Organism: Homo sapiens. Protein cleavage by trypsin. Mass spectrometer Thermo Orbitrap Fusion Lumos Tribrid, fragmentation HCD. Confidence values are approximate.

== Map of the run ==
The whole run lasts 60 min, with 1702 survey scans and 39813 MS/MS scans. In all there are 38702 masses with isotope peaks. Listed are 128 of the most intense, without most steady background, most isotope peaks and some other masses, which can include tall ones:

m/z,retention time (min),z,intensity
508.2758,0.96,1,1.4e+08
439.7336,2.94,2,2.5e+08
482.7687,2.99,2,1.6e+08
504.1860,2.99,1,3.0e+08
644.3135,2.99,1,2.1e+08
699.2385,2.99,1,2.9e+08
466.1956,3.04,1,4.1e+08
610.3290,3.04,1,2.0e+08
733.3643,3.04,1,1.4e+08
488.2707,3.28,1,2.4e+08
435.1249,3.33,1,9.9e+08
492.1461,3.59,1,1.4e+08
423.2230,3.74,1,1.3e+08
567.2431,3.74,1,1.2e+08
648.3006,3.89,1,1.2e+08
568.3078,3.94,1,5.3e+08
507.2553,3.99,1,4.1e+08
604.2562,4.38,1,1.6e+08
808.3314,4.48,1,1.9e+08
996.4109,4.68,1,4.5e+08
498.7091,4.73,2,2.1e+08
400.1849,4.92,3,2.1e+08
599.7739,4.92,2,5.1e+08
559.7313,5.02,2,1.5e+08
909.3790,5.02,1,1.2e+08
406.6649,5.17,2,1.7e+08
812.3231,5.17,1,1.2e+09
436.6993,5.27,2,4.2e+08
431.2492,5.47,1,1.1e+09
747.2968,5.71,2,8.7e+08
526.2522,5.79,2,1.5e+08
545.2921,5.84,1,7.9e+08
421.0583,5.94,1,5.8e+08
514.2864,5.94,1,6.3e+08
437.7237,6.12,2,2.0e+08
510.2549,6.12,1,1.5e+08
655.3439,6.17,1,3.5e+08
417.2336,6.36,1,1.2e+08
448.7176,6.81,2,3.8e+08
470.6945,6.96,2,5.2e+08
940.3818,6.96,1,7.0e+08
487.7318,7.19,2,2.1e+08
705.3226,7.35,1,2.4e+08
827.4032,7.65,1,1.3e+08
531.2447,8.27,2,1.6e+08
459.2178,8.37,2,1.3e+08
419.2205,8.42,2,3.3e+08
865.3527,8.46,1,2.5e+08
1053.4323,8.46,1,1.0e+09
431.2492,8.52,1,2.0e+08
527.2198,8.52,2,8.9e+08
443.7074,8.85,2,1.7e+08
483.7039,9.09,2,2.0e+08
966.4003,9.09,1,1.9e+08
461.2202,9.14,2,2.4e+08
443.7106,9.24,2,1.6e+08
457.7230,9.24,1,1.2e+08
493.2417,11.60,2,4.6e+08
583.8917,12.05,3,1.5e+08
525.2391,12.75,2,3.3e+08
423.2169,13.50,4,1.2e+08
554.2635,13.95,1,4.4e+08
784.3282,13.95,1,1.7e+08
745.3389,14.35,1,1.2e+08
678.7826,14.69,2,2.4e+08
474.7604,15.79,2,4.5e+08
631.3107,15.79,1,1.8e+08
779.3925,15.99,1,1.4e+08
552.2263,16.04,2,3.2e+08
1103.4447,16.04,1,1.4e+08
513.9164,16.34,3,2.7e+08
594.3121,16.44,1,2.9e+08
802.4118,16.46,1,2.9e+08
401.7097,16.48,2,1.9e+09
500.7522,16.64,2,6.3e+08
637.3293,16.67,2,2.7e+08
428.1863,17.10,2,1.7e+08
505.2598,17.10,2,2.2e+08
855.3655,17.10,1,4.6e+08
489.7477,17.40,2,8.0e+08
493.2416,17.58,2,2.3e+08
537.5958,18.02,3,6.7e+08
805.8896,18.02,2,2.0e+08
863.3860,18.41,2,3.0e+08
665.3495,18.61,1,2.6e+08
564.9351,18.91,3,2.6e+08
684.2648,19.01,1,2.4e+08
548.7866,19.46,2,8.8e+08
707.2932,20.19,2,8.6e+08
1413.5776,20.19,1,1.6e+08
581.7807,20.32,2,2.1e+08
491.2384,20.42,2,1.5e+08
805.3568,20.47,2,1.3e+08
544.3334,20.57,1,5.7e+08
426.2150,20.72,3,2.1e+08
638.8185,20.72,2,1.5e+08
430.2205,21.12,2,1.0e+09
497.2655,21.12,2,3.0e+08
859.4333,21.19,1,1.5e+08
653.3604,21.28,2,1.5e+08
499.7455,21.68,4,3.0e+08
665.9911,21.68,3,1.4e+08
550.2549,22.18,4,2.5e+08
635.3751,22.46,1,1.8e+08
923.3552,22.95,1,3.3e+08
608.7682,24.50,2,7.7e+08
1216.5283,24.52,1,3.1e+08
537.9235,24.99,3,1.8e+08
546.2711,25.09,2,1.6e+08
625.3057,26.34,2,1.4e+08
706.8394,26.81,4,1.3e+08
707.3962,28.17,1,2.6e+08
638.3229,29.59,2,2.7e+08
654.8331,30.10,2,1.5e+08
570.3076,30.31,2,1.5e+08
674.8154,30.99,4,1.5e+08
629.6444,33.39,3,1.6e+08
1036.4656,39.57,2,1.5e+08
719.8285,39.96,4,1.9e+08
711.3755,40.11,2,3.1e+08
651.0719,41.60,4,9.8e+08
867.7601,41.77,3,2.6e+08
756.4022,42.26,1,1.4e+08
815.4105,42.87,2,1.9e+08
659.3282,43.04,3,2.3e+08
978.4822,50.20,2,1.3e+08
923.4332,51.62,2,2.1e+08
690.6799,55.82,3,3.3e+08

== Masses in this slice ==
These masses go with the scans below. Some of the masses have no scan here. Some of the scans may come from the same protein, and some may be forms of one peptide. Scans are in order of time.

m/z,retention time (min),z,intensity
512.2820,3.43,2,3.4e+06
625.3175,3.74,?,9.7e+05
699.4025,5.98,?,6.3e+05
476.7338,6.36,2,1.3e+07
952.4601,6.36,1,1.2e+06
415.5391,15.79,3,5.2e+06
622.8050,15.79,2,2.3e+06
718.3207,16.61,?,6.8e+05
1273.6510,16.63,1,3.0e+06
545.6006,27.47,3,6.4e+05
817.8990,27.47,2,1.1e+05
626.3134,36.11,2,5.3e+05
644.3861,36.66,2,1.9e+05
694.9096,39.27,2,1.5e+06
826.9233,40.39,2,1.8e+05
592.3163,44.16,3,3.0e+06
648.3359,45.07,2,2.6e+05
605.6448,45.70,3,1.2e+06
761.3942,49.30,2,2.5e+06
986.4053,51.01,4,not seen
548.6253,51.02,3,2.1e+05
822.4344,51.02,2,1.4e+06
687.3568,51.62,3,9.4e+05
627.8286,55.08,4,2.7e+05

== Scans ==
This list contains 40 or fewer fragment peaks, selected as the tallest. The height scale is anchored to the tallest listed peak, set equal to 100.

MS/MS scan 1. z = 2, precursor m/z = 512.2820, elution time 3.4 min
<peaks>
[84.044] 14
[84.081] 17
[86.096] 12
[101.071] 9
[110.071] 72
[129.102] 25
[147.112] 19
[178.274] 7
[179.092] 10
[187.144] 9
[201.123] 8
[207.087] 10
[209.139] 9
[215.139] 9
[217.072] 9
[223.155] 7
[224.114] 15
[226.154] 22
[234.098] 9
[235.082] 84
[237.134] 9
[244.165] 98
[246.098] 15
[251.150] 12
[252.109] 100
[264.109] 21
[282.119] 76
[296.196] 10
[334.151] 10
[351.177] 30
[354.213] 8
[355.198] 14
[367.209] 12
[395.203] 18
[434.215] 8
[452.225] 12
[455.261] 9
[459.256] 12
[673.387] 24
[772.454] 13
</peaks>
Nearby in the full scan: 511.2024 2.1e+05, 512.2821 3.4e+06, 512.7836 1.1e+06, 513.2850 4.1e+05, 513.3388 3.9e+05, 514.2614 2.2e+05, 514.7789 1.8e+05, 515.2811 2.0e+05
Top candidate: NHVTLSQPK (prob. 0.99)
From: Beta-2-microglobulin (B2M, P61769)
Annotation:
mz,ion
84.044,immonium Q-NH3
84.081,immonium K-NH3
86.096,immonium L/I
101.071,immonium Q
110.071,immonium H
129.102,y_1-H2O+
147.112,y_1+
187.144,internal TL-CO
201.123,internal VT
209.139,internal HV-CO
215.139,internal TL
224.114,a_2+
226.154,y_2-H2O+
234.098,b_2-H2O+
235.082,b_2-NH3+
237.134,internal HV
244.165,y_2+
252.109,b_2+
334.151,b_3-NH3+
351.177,b_3+
354.213,y_3-H2O+
355.198,y_3-NH3+
434.215,b_4-H2O+
452.225,b_4+
455.261,y_8++
459.256,y_4+
673.387,y_6+
772.454,y_7+

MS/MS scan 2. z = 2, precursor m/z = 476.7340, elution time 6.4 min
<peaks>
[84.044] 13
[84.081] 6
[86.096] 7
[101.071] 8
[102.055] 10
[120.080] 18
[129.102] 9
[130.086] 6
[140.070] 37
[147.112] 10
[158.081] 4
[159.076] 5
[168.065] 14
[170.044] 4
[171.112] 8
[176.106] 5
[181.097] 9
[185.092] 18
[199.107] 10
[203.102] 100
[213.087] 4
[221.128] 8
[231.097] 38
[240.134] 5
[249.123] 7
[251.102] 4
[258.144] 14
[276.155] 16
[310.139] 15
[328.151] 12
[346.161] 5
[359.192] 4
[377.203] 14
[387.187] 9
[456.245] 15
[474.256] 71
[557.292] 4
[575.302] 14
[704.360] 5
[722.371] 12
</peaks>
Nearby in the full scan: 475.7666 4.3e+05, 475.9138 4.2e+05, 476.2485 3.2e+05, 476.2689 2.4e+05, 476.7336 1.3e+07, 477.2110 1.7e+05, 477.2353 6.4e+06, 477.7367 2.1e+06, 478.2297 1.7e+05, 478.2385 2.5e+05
Top candidate: TEFTPTEK (prob. 0.99)
From: Beta-2-microglobulin (B2M, P61769)
Annotation:
mz,ion
84.044,immonium E-H2O
84.081,immonium K-NH3
102.055,immonium E
120.080,immonium F
129.102,y_1-H2O+
130.086,y_1-NH3+
147.112,y_1+
171.112,internal TP-CO
181.097,internal TP-H2O
199.107,internal TP
203.102,a_2+
213.087,b_2-H2O+
221.128,internal FT-CO
231.097,b_2+
249.123,internal FT
258.144,y_2-H2O+
276.155,y_2+
310.139,internal PTE-H2O
328.151,internal PTE
359.192,y_3-H2O+
377.203,y_3+
456.245,y_4-H2O+
474.256,y_4+
557.292,y_5-H2O+
575.302,y_5+
704.360,y_6-H2O+
722.371,y_6+

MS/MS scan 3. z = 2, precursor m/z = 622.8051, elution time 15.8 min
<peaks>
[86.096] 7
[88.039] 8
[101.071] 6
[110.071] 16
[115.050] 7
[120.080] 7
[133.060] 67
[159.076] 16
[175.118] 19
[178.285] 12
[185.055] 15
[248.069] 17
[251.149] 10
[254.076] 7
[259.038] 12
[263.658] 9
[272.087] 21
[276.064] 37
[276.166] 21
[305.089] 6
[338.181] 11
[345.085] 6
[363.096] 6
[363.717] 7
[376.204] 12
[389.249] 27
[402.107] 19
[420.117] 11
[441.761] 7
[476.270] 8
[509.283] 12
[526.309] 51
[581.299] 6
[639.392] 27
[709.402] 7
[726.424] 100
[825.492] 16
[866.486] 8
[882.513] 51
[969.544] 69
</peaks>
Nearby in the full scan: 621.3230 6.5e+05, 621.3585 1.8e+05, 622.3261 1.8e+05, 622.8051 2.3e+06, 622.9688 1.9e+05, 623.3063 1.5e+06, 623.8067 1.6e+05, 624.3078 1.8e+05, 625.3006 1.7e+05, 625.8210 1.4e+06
Top candidate: DC(cam)SGVSLHLTR (prob. 0.99)
From: Peptidyl-glycine alpha-amidating monooxygenase (PAM, P19021)
Annotation:
mz,ion
86.096,immonium L/I
88.039,a_1+
110.071,immonium H
175.118,y_1+
248.069,a_2+
251.149,internal LH
276.064,b_2+
276.166,y_2+
305.089,internal C(cam)SG
338.181,internal SLH
345.085,b_3-H2O+
363.096,b_3+
363.717,y_6++
389.249,y_3+
402.107,b_4-H2O+
420.117,b_4+
441.761,y_8++
476.270,y_9-H2O++
509.283,y_4-NH3+
526.309,y_4+
639.392,y_5+
709.402,y_6-NH3+
726.424,y_6+
825.492,y_7+
882.513,y_8+
969.544,y_9+

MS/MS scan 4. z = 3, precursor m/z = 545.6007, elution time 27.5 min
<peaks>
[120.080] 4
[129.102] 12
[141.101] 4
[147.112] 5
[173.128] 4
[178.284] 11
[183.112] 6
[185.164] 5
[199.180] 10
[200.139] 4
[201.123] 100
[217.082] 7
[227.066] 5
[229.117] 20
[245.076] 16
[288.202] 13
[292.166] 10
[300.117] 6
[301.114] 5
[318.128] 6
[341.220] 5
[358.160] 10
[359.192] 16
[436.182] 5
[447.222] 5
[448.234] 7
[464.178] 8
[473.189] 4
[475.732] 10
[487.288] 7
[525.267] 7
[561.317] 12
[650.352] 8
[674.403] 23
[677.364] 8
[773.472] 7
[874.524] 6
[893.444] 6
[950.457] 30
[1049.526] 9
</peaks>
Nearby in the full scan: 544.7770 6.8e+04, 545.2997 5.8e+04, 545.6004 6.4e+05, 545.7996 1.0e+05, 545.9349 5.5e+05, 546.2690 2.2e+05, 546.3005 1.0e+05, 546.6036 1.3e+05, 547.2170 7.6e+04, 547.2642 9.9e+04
Top candidate: DLEDIVGGGEYKPDK (prob. 0.99)
From: CD99 antigen-like protein 2 (CD99L2, Q8TCZ2)
Annotation:
mz,ion
129.102,y_1-H2O+
147.112,y_1+
201.123,a_2+
217.082,internal ED-CO
227.066,internal ED-H2O
229.117,b_2+
245.076,internal ED
292.166,internal YK
301.114,internal GGGE
358.160,b_3+
359.192,y_3+
447.222,y_8++
473.189,b_4+
475.732,y_9++
487.288,y_4+
525.267,y_10++
650.352,y_5+
893.444,y_8+
950.457,y_9+
1049.526,y_10+

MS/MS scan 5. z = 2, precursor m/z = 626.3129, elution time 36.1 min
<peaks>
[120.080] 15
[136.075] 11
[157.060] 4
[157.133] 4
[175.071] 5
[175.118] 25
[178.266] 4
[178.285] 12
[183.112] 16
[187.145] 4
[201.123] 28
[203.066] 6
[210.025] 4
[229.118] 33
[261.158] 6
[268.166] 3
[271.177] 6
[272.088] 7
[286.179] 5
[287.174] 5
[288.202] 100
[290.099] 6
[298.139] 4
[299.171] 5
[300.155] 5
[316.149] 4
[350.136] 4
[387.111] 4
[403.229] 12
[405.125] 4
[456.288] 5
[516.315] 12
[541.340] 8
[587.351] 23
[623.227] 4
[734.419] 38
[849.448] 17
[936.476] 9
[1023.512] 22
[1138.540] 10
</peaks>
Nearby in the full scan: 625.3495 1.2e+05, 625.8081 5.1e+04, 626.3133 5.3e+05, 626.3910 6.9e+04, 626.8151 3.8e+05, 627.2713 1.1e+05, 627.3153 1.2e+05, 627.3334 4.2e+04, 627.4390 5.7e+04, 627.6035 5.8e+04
Top candidate: IDSSDFALDIR (prob. 0.99)
From: Peptidyl-glycine alpha-amidating monooxygenase (PAM, P19021)
Annotation:
mz,ion
120.080,immonium F
157.060,internal SS-H2O
175.071,internal SS
175.118,y_1+
201.123,a_2+
203.066,internal DS
229.118,b_2+
271.177,y_2-NH3+
272.088,internal DSS-H2O
288.202,y_2+
290.099,internal DSS
298.139,b_3-H2O+
300.155,internal ALD
316.149,b_3+
350.136,internal SDF
403.229,y_3+
405.125,internal DSSD
516.315,y_4+
587.351,y_5+
734.419,y_6+
849.448,y_7+
936.476,y_8+
1023.512,y_9+
1138.540,y_10+

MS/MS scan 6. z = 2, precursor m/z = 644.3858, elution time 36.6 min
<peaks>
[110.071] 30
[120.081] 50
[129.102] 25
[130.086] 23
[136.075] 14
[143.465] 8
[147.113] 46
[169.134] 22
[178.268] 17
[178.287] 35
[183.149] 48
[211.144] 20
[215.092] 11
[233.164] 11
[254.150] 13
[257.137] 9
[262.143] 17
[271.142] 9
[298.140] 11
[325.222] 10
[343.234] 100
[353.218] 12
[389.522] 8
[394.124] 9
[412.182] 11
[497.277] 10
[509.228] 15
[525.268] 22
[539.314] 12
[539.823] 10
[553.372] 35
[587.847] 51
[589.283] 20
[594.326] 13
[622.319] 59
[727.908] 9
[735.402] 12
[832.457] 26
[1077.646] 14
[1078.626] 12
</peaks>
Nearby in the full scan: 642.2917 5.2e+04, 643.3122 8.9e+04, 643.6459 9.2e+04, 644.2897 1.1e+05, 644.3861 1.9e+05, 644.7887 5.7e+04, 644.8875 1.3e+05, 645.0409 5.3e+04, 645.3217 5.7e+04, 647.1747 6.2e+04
Top candidate: IPPEANIPIPVK (prob. 0.99)
From: Peptidyl-glycine alpha-amidating monooxygenase (PAM, P19021)
Annotation:
mz,ion
129.102,y_1-H2O+
130.086,y_1-NH3+
147.113,y_1+
183.149,a_2+
211.144,b_2+
298.140,internal PEA
325.222,y_6-NH3++
343.234,y_3+
412.182,internal PEAN
525.268,internal PEANI
539.314,y_10++
553.372,y_5+
587.847,y_11++
594.326,a_6+
622.319,b_6+
735.402,b_7+
832.457,b_8+

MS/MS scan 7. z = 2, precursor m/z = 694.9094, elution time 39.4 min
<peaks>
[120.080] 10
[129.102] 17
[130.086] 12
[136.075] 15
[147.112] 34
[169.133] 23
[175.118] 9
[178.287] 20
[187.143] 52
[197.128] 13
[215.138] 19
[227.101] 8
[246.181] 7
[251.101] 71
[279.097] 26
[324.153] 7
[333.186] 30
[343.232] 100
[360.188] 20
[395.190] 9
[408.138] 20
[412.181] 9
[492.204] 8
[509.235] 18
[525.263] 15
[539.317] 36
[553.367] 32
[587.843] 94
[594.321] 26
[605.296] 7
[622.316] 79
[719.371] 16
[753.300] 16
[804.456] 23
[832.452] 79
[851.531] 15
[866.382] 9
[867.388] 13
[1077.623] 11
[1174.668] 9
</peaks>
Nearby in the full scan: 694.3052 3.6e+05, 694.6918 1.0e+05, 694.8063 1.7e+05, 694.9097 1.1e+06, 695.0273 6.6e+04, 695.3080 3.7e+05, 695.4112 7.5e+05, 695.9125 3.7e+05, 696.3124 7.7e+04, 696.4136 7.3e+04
Compared with scan 6, the neutral mass is about 101.05 Da heavier. Shared peaks include scan 6's y_1+, y_3+, y_5+, y_10++ and y_11++.
Top candidate: TIPPEANIPIPVK (prob. 0.99)
From: Peptidyl-glycine alpha-amidating monooxygenase (PAM, P19021)
Annotation:
mz,ion
129.102,y_1-H2O+
130.086,y_1-NH3+
147.112,y_1+
187.143,a_2+
197.128,b_2-H2O+
215.138,b_2+
227.101,internal PE
246.181,y_2+
324.153,internal PPE
343.232,y_3+
395.190,internal PPEA
412.181,internal PEAN
509.235,internal PPEAN
525.263,internal PEANI
539.317,y_10++
553.367,y_5+
587.843,y_11++
622.316,internal PPEANI
851.531,y_8+
1077.623,y_10+
1174.668,y_11+

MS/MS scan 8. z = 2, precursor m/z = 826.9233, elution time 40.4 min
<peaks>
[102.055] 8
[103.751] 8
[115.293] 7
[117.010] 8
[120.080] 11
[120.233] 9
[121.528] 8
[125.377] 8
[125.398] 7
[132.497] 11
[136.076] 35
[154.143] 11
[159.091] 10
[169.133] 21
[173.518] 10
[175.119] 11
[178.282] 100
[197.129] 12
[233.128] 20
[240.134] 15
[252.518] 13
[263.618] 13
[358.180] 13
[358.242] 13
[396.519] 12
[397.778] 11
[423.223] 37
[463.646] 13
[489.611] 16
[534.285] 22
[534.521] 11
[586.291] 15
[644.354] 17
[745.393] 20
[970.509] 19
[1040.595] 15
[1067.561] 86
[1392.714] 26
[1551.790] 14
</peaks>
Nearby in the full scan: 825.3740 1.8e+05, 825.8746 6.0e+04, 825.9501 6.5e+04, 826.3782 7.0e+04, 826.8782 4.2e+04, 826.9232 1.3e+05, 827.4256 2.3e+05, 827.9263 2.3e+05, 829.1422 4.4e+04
Top candidate: YPPVEPPAAAWGEIR (prob. 0.85)
From: Polypeptide N-acetylgalactosaminyltransferase 10 (GALNT10, Q86SR1)
Annotation:
mz,ion
102.055,immonium E
136.076,immonium Y
159.091,immonium W
175.119,y_1+
233.128,a_2+
240.134,internal PAA
358.180,b_3+
423.223,internal PPVE
534.285,y_10++
586.291,b_5+
745.393,y_14++
970.509,y_9+
1067.561,y_10+
1392.714,y_13+

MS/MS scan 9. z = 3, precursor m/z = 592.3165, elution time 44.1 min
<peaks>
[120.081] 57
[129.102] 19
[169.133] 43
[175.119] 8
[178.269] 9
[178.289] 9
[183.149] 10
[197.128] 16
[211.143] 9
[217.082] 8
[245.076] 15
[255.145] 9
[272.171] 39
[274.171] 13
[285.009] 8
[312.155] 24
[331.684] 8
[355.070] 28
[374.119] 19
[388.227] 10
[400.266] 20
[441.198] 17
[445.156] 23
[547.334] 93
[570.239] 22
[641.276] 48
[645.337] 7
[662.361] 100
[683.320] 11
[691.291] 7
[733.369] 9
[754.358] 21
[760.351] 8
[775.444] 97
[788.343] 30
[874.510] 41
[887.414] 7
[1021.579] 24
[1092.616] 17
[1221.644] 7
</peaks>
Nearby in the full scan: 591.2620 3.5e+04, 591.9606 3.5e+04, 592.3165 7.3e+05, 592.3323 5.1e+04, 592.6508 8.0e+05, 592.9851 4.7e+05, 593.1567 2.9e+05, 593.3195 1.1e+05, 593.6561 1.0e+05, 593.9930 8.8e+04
Top candidate: IPVDEEAFVIDFKPR (prob. 0.99)
From: Peptidyl-glycine alpha-amidating monooxygenase (PAM, P19021)
Annotation:
mz,ion
120.081,immonium F
169.133,internal PV-CO
175.119,y_1+
183.149,a_2+
197.128,internal PV
211.143,b_2+
217.082,internal DE-CO
245.076,internal DE
255.145,y_2-NH3+
272.171,y_2+
274.171,y_4++
312.155,internal PVD
331.684,y_5++
374.119,internal DEE
388.227,y_6++
400.266,y_3+
441.198,internal PVDE
445.156,internal DEEA
547.334,y_4+
570.239,internal PVDEE
641.276,internal PVDEEA
645.337,y_5-NH3+
662.361,y_5+
683.320,b_6+
733.369,y_12++
754.358,b_7+
775.444,y_6+
874.510,y_7+
1021.579,y_8+
1092.616,y_9+

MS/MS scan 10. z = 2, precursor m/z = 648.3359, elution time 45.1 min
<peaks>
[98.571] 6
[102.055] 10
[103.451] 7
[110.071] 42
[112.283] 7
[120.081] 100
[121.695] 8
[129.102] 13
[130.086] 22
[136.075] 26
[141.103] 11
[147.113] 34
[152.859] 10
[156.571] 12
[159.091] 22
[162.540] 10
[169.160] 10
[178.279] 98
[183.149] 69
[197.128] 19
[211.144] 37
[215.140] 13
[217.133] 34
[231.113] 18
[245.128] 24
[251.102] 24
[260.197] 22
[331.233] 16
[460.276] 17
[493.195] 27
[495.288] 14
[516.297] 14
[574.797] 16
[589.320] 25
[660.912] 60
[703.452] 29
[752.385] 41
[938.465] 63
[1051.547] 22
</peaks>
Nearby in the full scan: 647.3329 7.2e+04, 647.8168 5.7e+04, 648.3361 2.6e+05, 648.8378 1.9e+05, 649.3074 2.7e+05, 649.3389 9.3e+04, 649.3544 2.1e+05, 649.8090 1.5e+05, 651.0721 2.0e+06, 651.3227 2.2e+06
Top candidate: FPLWYEEALK (prob. 0.99)
From: Melanoma-associated antigen 10 (MAGEA10, P43363)
Annotation:
mz,ion
102.055,immonium E
120.081,immonium F
129.102,y_1-H2O+
130.086,y_1-NH3+
136.075,immonium Y
147.113,y_1+
159.091,immonium W
183.149,internal PL-CO
211.144,internal PL
217.133,a_2+
245.128,b_2+
260.197,y_2+
331.233,y_3+
460.276,y_4+
493.195,internal YEEA
574.797,y_9++
589.320,y_5+
752.385,y_6+
938.465,y_7+
1051.547,y_8+

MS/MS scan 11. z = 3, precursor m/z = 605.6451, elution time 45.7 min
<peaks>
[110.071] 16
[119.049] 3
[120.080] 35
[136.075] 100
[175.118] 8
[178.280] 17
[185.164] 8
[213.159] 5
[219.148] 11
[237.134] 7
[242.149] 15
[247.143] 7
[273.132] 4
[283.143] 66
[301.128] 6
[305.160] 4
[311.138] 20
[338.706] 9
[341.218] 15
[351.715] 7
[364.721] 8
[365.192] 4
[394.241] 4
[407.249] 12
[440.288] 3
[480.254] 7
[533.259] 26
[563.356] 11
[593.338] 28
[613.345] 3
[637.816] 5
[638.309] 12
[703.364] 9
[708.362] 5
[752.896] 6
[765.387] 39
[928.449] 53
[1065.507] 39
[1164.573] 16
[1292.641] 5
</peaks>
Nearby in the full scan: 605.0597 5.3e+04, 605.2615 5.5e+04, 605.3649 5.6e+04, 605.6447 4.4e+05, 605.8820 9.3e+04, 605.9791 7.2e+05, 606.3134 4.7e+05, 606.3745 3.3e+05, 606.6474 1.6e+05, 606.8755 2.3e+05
Top candidate: YFVLQVHYGDISAFR (prob. 0.99)
From: Peptidyl-glycine alpha-amidating monooxygenase (PAM, P19021)
Annotation:
mz,ion
110.071,immonium H
120.080,immonium F
136.075,immonium Y
175.118,y_1+
185.164,internal VL-CO
213.159,internal VL
219.148,internal FV-CO
237.134,internal VH
242.149,internal LQ
247.143,internal FV
273.132,internal HY-CO
283.143,a_2+
301.128,internal HY
305.160,y_2-NH3+
311.138,b_2+
341.218,internal VLQ
365.192,internal QVH
440.288,internal VLQV
480.254,y_4+
533.259,y_9++
593.338,y_5+
637.816,y_11-H2O++
638.309,y_11-NH3++
703.364,y_12++
708.362,y_6+
752.896,y_13++
765.387,y_7+
928.449,y_8+
1065.507,y_9+
1164.573,y_10+
1292.641,y_11+

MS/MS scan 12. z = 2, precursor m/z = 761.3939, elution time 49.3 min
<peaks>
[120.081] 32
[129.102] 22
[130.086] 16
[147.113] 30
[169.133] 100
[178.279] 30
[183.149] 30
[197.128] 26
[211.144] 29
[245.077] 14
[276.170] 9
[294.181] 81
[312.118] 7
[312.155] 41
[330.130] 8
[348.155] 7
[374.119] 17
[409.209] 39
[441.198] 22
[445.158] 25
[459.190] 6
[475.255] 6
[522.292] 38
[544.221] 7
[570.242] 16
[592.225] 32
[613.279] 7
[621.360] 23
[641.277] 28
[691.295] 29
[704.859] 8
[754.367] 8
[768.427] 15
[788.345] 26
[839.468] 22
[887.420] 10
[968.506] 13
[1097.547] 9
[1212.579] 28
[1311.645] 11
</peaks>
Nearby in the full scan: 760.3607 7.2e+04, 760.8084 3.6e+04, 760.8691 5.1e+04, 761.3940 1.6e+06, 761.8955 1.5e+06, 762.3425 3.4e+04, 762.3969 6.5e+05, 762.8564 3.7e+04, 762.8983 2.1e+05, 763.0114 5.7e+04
Against scan 9, the neutral mass is about 253.15 Da lighter. Shared peaks include that scan's b_2+ and b_7+. Shifted by that mass: scan 9's y_3+ to 147.113 (y_1+ here), y_4+ to 294.181 (y_2+ here), y_5+ to 409.209 (y_3+ here), y_6+ to 522.292 (y_4+ here), y_7+ to 621.360 (y_5+ here).
Top candidate: IPVDEEAFVIDFK (prob. 0.99)
From: Peptidyl-glycine alpha-amidating monooxygenase (PAM, P19021)
Annotation:
mz,ion
120.081,immonium F
129.102,y_1-H2O+
130.086,y_1-NH3+
147.113,y_1+
169.133,internal PV-CO
183.149,a_2+
197.128,internal PV
211.144,b_2+
245.077,internal DE
276.170,y_2-H2O+
294.181,y_2+
312.118,internal EEA-H2O
312.155,internal PVD
330.130,internal EEA
348.155,internal EAF
374.119,internal DEE
409.209,y_3+
441.198,internal PVDE
445.158,internal DEEA
475.255,internal FVID
522.292,y_4+
570.242,internal PVDEE
621.360,y_5+
641.277,internal PVDEEA
704.859,y_12++
754.367,b_7+
768.427,y_6+
839.468,y_7+
968.506,y_8+
1097.547,y_9+
1212.579,y_10+
1311.645,y_11+

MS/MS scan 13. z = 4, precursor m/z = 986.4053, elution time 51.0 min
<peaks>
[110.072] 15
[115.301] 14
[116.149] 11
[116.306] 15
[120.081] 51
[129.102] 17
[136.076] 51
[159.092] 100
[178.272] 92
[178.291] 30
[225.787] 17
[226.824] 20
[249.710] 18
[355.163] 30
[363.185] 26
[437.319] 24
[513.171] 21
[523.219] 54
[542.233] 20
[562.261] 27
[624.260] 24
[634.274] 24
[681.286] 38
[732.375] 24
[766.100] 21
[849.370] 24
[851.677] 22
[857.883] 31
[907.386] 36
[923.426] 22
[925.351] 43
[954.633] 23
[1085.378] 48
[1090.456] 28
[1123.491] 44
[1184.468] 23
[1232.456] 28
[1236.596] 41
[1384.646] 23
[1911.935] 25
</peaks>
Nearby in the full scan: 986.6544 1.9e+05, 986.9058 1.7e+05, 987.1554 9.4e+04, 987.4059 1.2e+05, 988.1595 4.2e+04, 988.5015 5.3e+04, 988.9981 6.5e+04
Top candidate: ASMDTVHHMLLFGC(cam)NMPSSTGSYWFC(cam)DEGTC(cam)TDK (prob. 0.90)
From: Peptidyl-glycine alpha-amidating monooxygenase (PAM, P19021)
Annotation:
mz,ion
110.072,immonium H
120.081,immonium F
129.102,y_1-H2O+
136.076,immonium Y
159.092,immonium W
363.185,y_3+
523.219,y_4+
562.261,b_10++
624.260,y_5+
681.286,y_6+
849.370,b_15-NH3++
857.883,b_15++
925.351,y_8+
1085.378,y_9+
1123.491,b_10+
1232.456,y_10+
1236.596,b_11+

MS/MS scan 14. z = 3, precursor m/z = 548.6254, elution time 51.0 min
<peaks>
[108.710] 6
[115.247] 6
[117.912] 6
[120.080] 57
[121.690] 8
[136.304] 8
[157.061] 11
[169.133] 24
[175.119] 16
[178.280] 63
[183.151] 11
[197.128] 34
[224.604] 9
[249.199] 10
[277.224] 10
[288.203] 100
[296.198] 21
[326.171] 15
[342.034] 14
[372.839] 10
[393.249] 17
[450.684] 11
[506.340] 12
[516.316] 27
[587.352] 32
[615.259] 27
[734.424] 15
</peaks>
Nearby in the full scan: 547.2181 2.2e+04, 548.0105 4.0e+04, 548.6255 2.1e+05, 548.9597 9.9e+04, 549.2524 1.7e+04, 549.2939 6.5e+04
Against scan 5, the neutral mass is about 392.24 Da heavier. Shared peaks include scan 5's y_1+, y_2+, y_4+, y_5+ and y_6+.
Top candidate: PVVPIDSSDFALDIR (prob. 0.99)
From: Peptidyl-glycine alpha-amidating monooxygenase (PAM, P19021)
Annotation:
mz,ion
120.080,immonium F
169.133,a_2+
175.119,y_1+
197.128,b_2+
288.203,y_2+
296.198,b_3+
326.171,internal PID
393.249,b_4+
506.340,b_5+
516.316,y_4+
587.352,y_5+
615.259,internal PIDSSD
734.424,y_6+

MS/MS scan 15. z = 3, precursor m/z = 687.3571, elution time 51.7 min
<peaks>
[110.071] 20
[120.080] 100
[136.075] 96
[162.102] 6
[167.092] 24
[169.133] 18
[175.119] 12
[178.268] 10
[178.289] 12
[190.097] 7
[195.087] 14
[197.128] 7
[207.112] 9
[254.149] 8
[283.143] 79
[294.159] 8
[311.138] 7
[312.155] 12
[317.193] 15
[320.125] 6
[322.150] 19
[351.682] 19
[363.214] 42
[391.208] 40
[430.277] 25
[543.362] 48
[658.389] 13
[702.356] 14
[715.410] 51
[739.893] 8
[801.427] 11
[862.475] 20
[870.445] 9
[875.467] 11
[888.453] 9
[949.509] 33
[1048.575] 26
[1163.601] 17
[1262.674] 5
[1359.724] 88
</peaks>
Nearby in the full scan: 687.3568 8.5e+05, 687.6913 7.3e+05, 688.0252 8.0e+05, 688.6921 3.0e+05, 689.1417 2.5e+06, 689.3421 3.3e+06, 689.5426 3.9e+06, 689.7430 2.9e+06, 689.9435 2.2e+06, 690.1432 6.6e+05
Top candidate: FYPVGHPVDVSFGDLLAAR (prob. 0.99)
From: Peptidyl-glycine alpha-amidating monooxygenase (PAM, P19021)
Annotation:
mz,ion
110.071,immonium H
120.080,immonium F
136.075,immonium Y
167.092,internal GH-CO
169.133,internal PV-CO
175.119,y_1+
195.087,internal GH
197.128,internal PV
254.149,internal PVG
283.143,a_2+
311.138,b_2+
312.155,internal PVD
317.193,y_3+
320.125,internal FGD
391.208,internal PVGH
430.277,y_4+
543.362,y_5+
658.389,y_6+
715.410,y_7+
739.893,y_14-H2O++
862.475,y_8+
875.467,y_17++
949.509,y_9+
1048.575,y_10+
1163.601,y_11+
1262.674,y_12+
1359.724,y_13+

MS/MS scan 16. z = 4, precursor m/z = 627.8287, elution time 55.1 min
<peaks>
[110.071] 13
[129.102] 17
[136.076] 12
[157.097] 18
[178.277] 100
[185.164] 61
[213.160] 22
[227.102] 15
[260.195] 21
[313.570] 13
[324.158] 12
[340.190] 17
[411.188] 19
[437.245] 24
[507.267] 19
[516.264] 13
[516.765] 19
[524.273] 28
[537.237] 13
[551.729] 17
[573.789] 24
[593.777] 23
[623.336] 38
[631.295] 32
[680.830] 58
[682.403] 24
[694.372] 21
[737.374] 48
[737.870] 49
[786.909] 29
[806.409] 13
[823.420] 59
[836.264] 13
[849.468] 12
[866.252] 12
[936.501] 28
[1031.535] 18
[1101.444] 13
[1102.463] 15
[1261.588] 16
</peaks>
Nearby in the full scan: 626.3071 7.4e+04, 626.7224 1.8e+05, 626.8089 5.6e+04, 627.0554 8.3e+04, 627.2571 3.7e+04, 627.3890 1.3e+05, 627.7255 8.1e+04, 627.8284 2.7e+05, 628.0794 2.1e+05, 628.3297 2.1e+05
Top candidate: SPPELVAEIVLVDDFSDREHLK (prob. 0.98)
From: Polypeptide N-acetylgalactosaminyltransferase 10 (GALNT10, Q86SR1)
Annotation:
mz,ion
110.071,immonium H
129.102,y_1-H2O+
157.097,a_2+
185.164,internal LV-CO
213.160,internal LV
227.102,internal PE
260.195,y_2+
324.158,internal PPE
340.190,internal PEL
411.188,b_4+
507.267,y_8-H2O++
516.264,y_8++
524.273,b_5+
573.789,y_9++
623.336,b_6+
631.295,y_10++
680.830,y_11++
682.403,y_5+
694.372,b_7+
737.374,y_12++
737.870,y_12++ isotope
786.909,y_13++
823.420,b_8+
936.501,b_9+
1031.535,y_8+
1261.588,y_10+

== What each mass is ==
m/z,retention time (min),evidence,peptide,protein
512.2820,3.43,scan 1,NHVTLSQPK,B2M
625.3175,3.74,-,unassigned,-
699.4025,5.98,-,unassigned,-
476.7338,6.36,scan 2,TEFTPTEK,B2M
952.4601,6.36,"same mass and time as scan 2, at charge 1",TEFTPTEK,B2M
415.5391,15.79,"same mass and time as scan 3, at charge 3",DC(cam)SGVSLHLTR,PAM
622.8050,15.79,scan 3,DC(cam)SGVSLHLTR,PAM
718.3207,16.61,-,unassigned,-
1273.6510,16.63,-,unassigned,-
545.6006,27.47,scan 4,DLEDIVGGGEYKPDK,CD99L2
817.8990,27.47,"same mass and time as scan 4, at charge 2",DLEDIVGGGEYKPDK,CD99L2
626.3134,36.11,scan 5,IDSSDFALDIR,PAM
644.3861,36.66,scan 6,IPPEANIPIPVK,PAM
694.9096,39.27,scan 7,TIPPEANIPIPVK,PAM
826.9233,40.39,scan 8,YPPVEPPAAAWGEIR,GALNT10
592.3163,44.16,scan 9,IPVDEEAFVIDFKPR,PAM
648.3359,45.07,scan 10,FPLWYEEALK,MAGEA10
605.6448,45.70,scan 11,YFVLQVHYGDISAFR,PAM
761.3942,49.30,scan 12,IPVDEEAFVIDFK,PAM
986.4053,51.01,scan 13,ASMDTVHHMLLFGC(cam)NMPSSTGSYWFC(cam)DEGTC(cam)TDK,PAM
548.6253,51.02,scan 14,PVVPIDSSDFALDIR,PAM
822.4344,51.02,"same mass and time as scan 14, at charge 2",PVVPIDSSDFALDIR,PAM
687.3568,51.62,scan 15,FYPVGHPVDVSFGDLLAAR,PAM
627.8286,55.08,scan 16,SPPELVAEIVLVDDFSDREHLK,GALNT10

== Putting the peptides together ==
- Scans 1 and 2: 2 peptides of Beta-2-microglobulin (B2M, P61769). These scans cover residues 88-95 and 103-111 of its 119 residues.
- Scans 3, 5, 6, 7, 9, 11, 12, 13, 14 and 15: 10 peptides of Peptidyl-glycine alpha-amidating monooxygenase (PAM, P19021). These scans cover residues 48-62, 81-129, 161-175, 180-190, 269-287 and 340-352 of its 973 residues.
- Scans 8 and 16: 2 peptides of Polypeptide N-acetylgalactosaminyltransferase 10 (GALNT10, Q86SR1). These scans cover residues 172-193 and 450-464 of its 603 residues.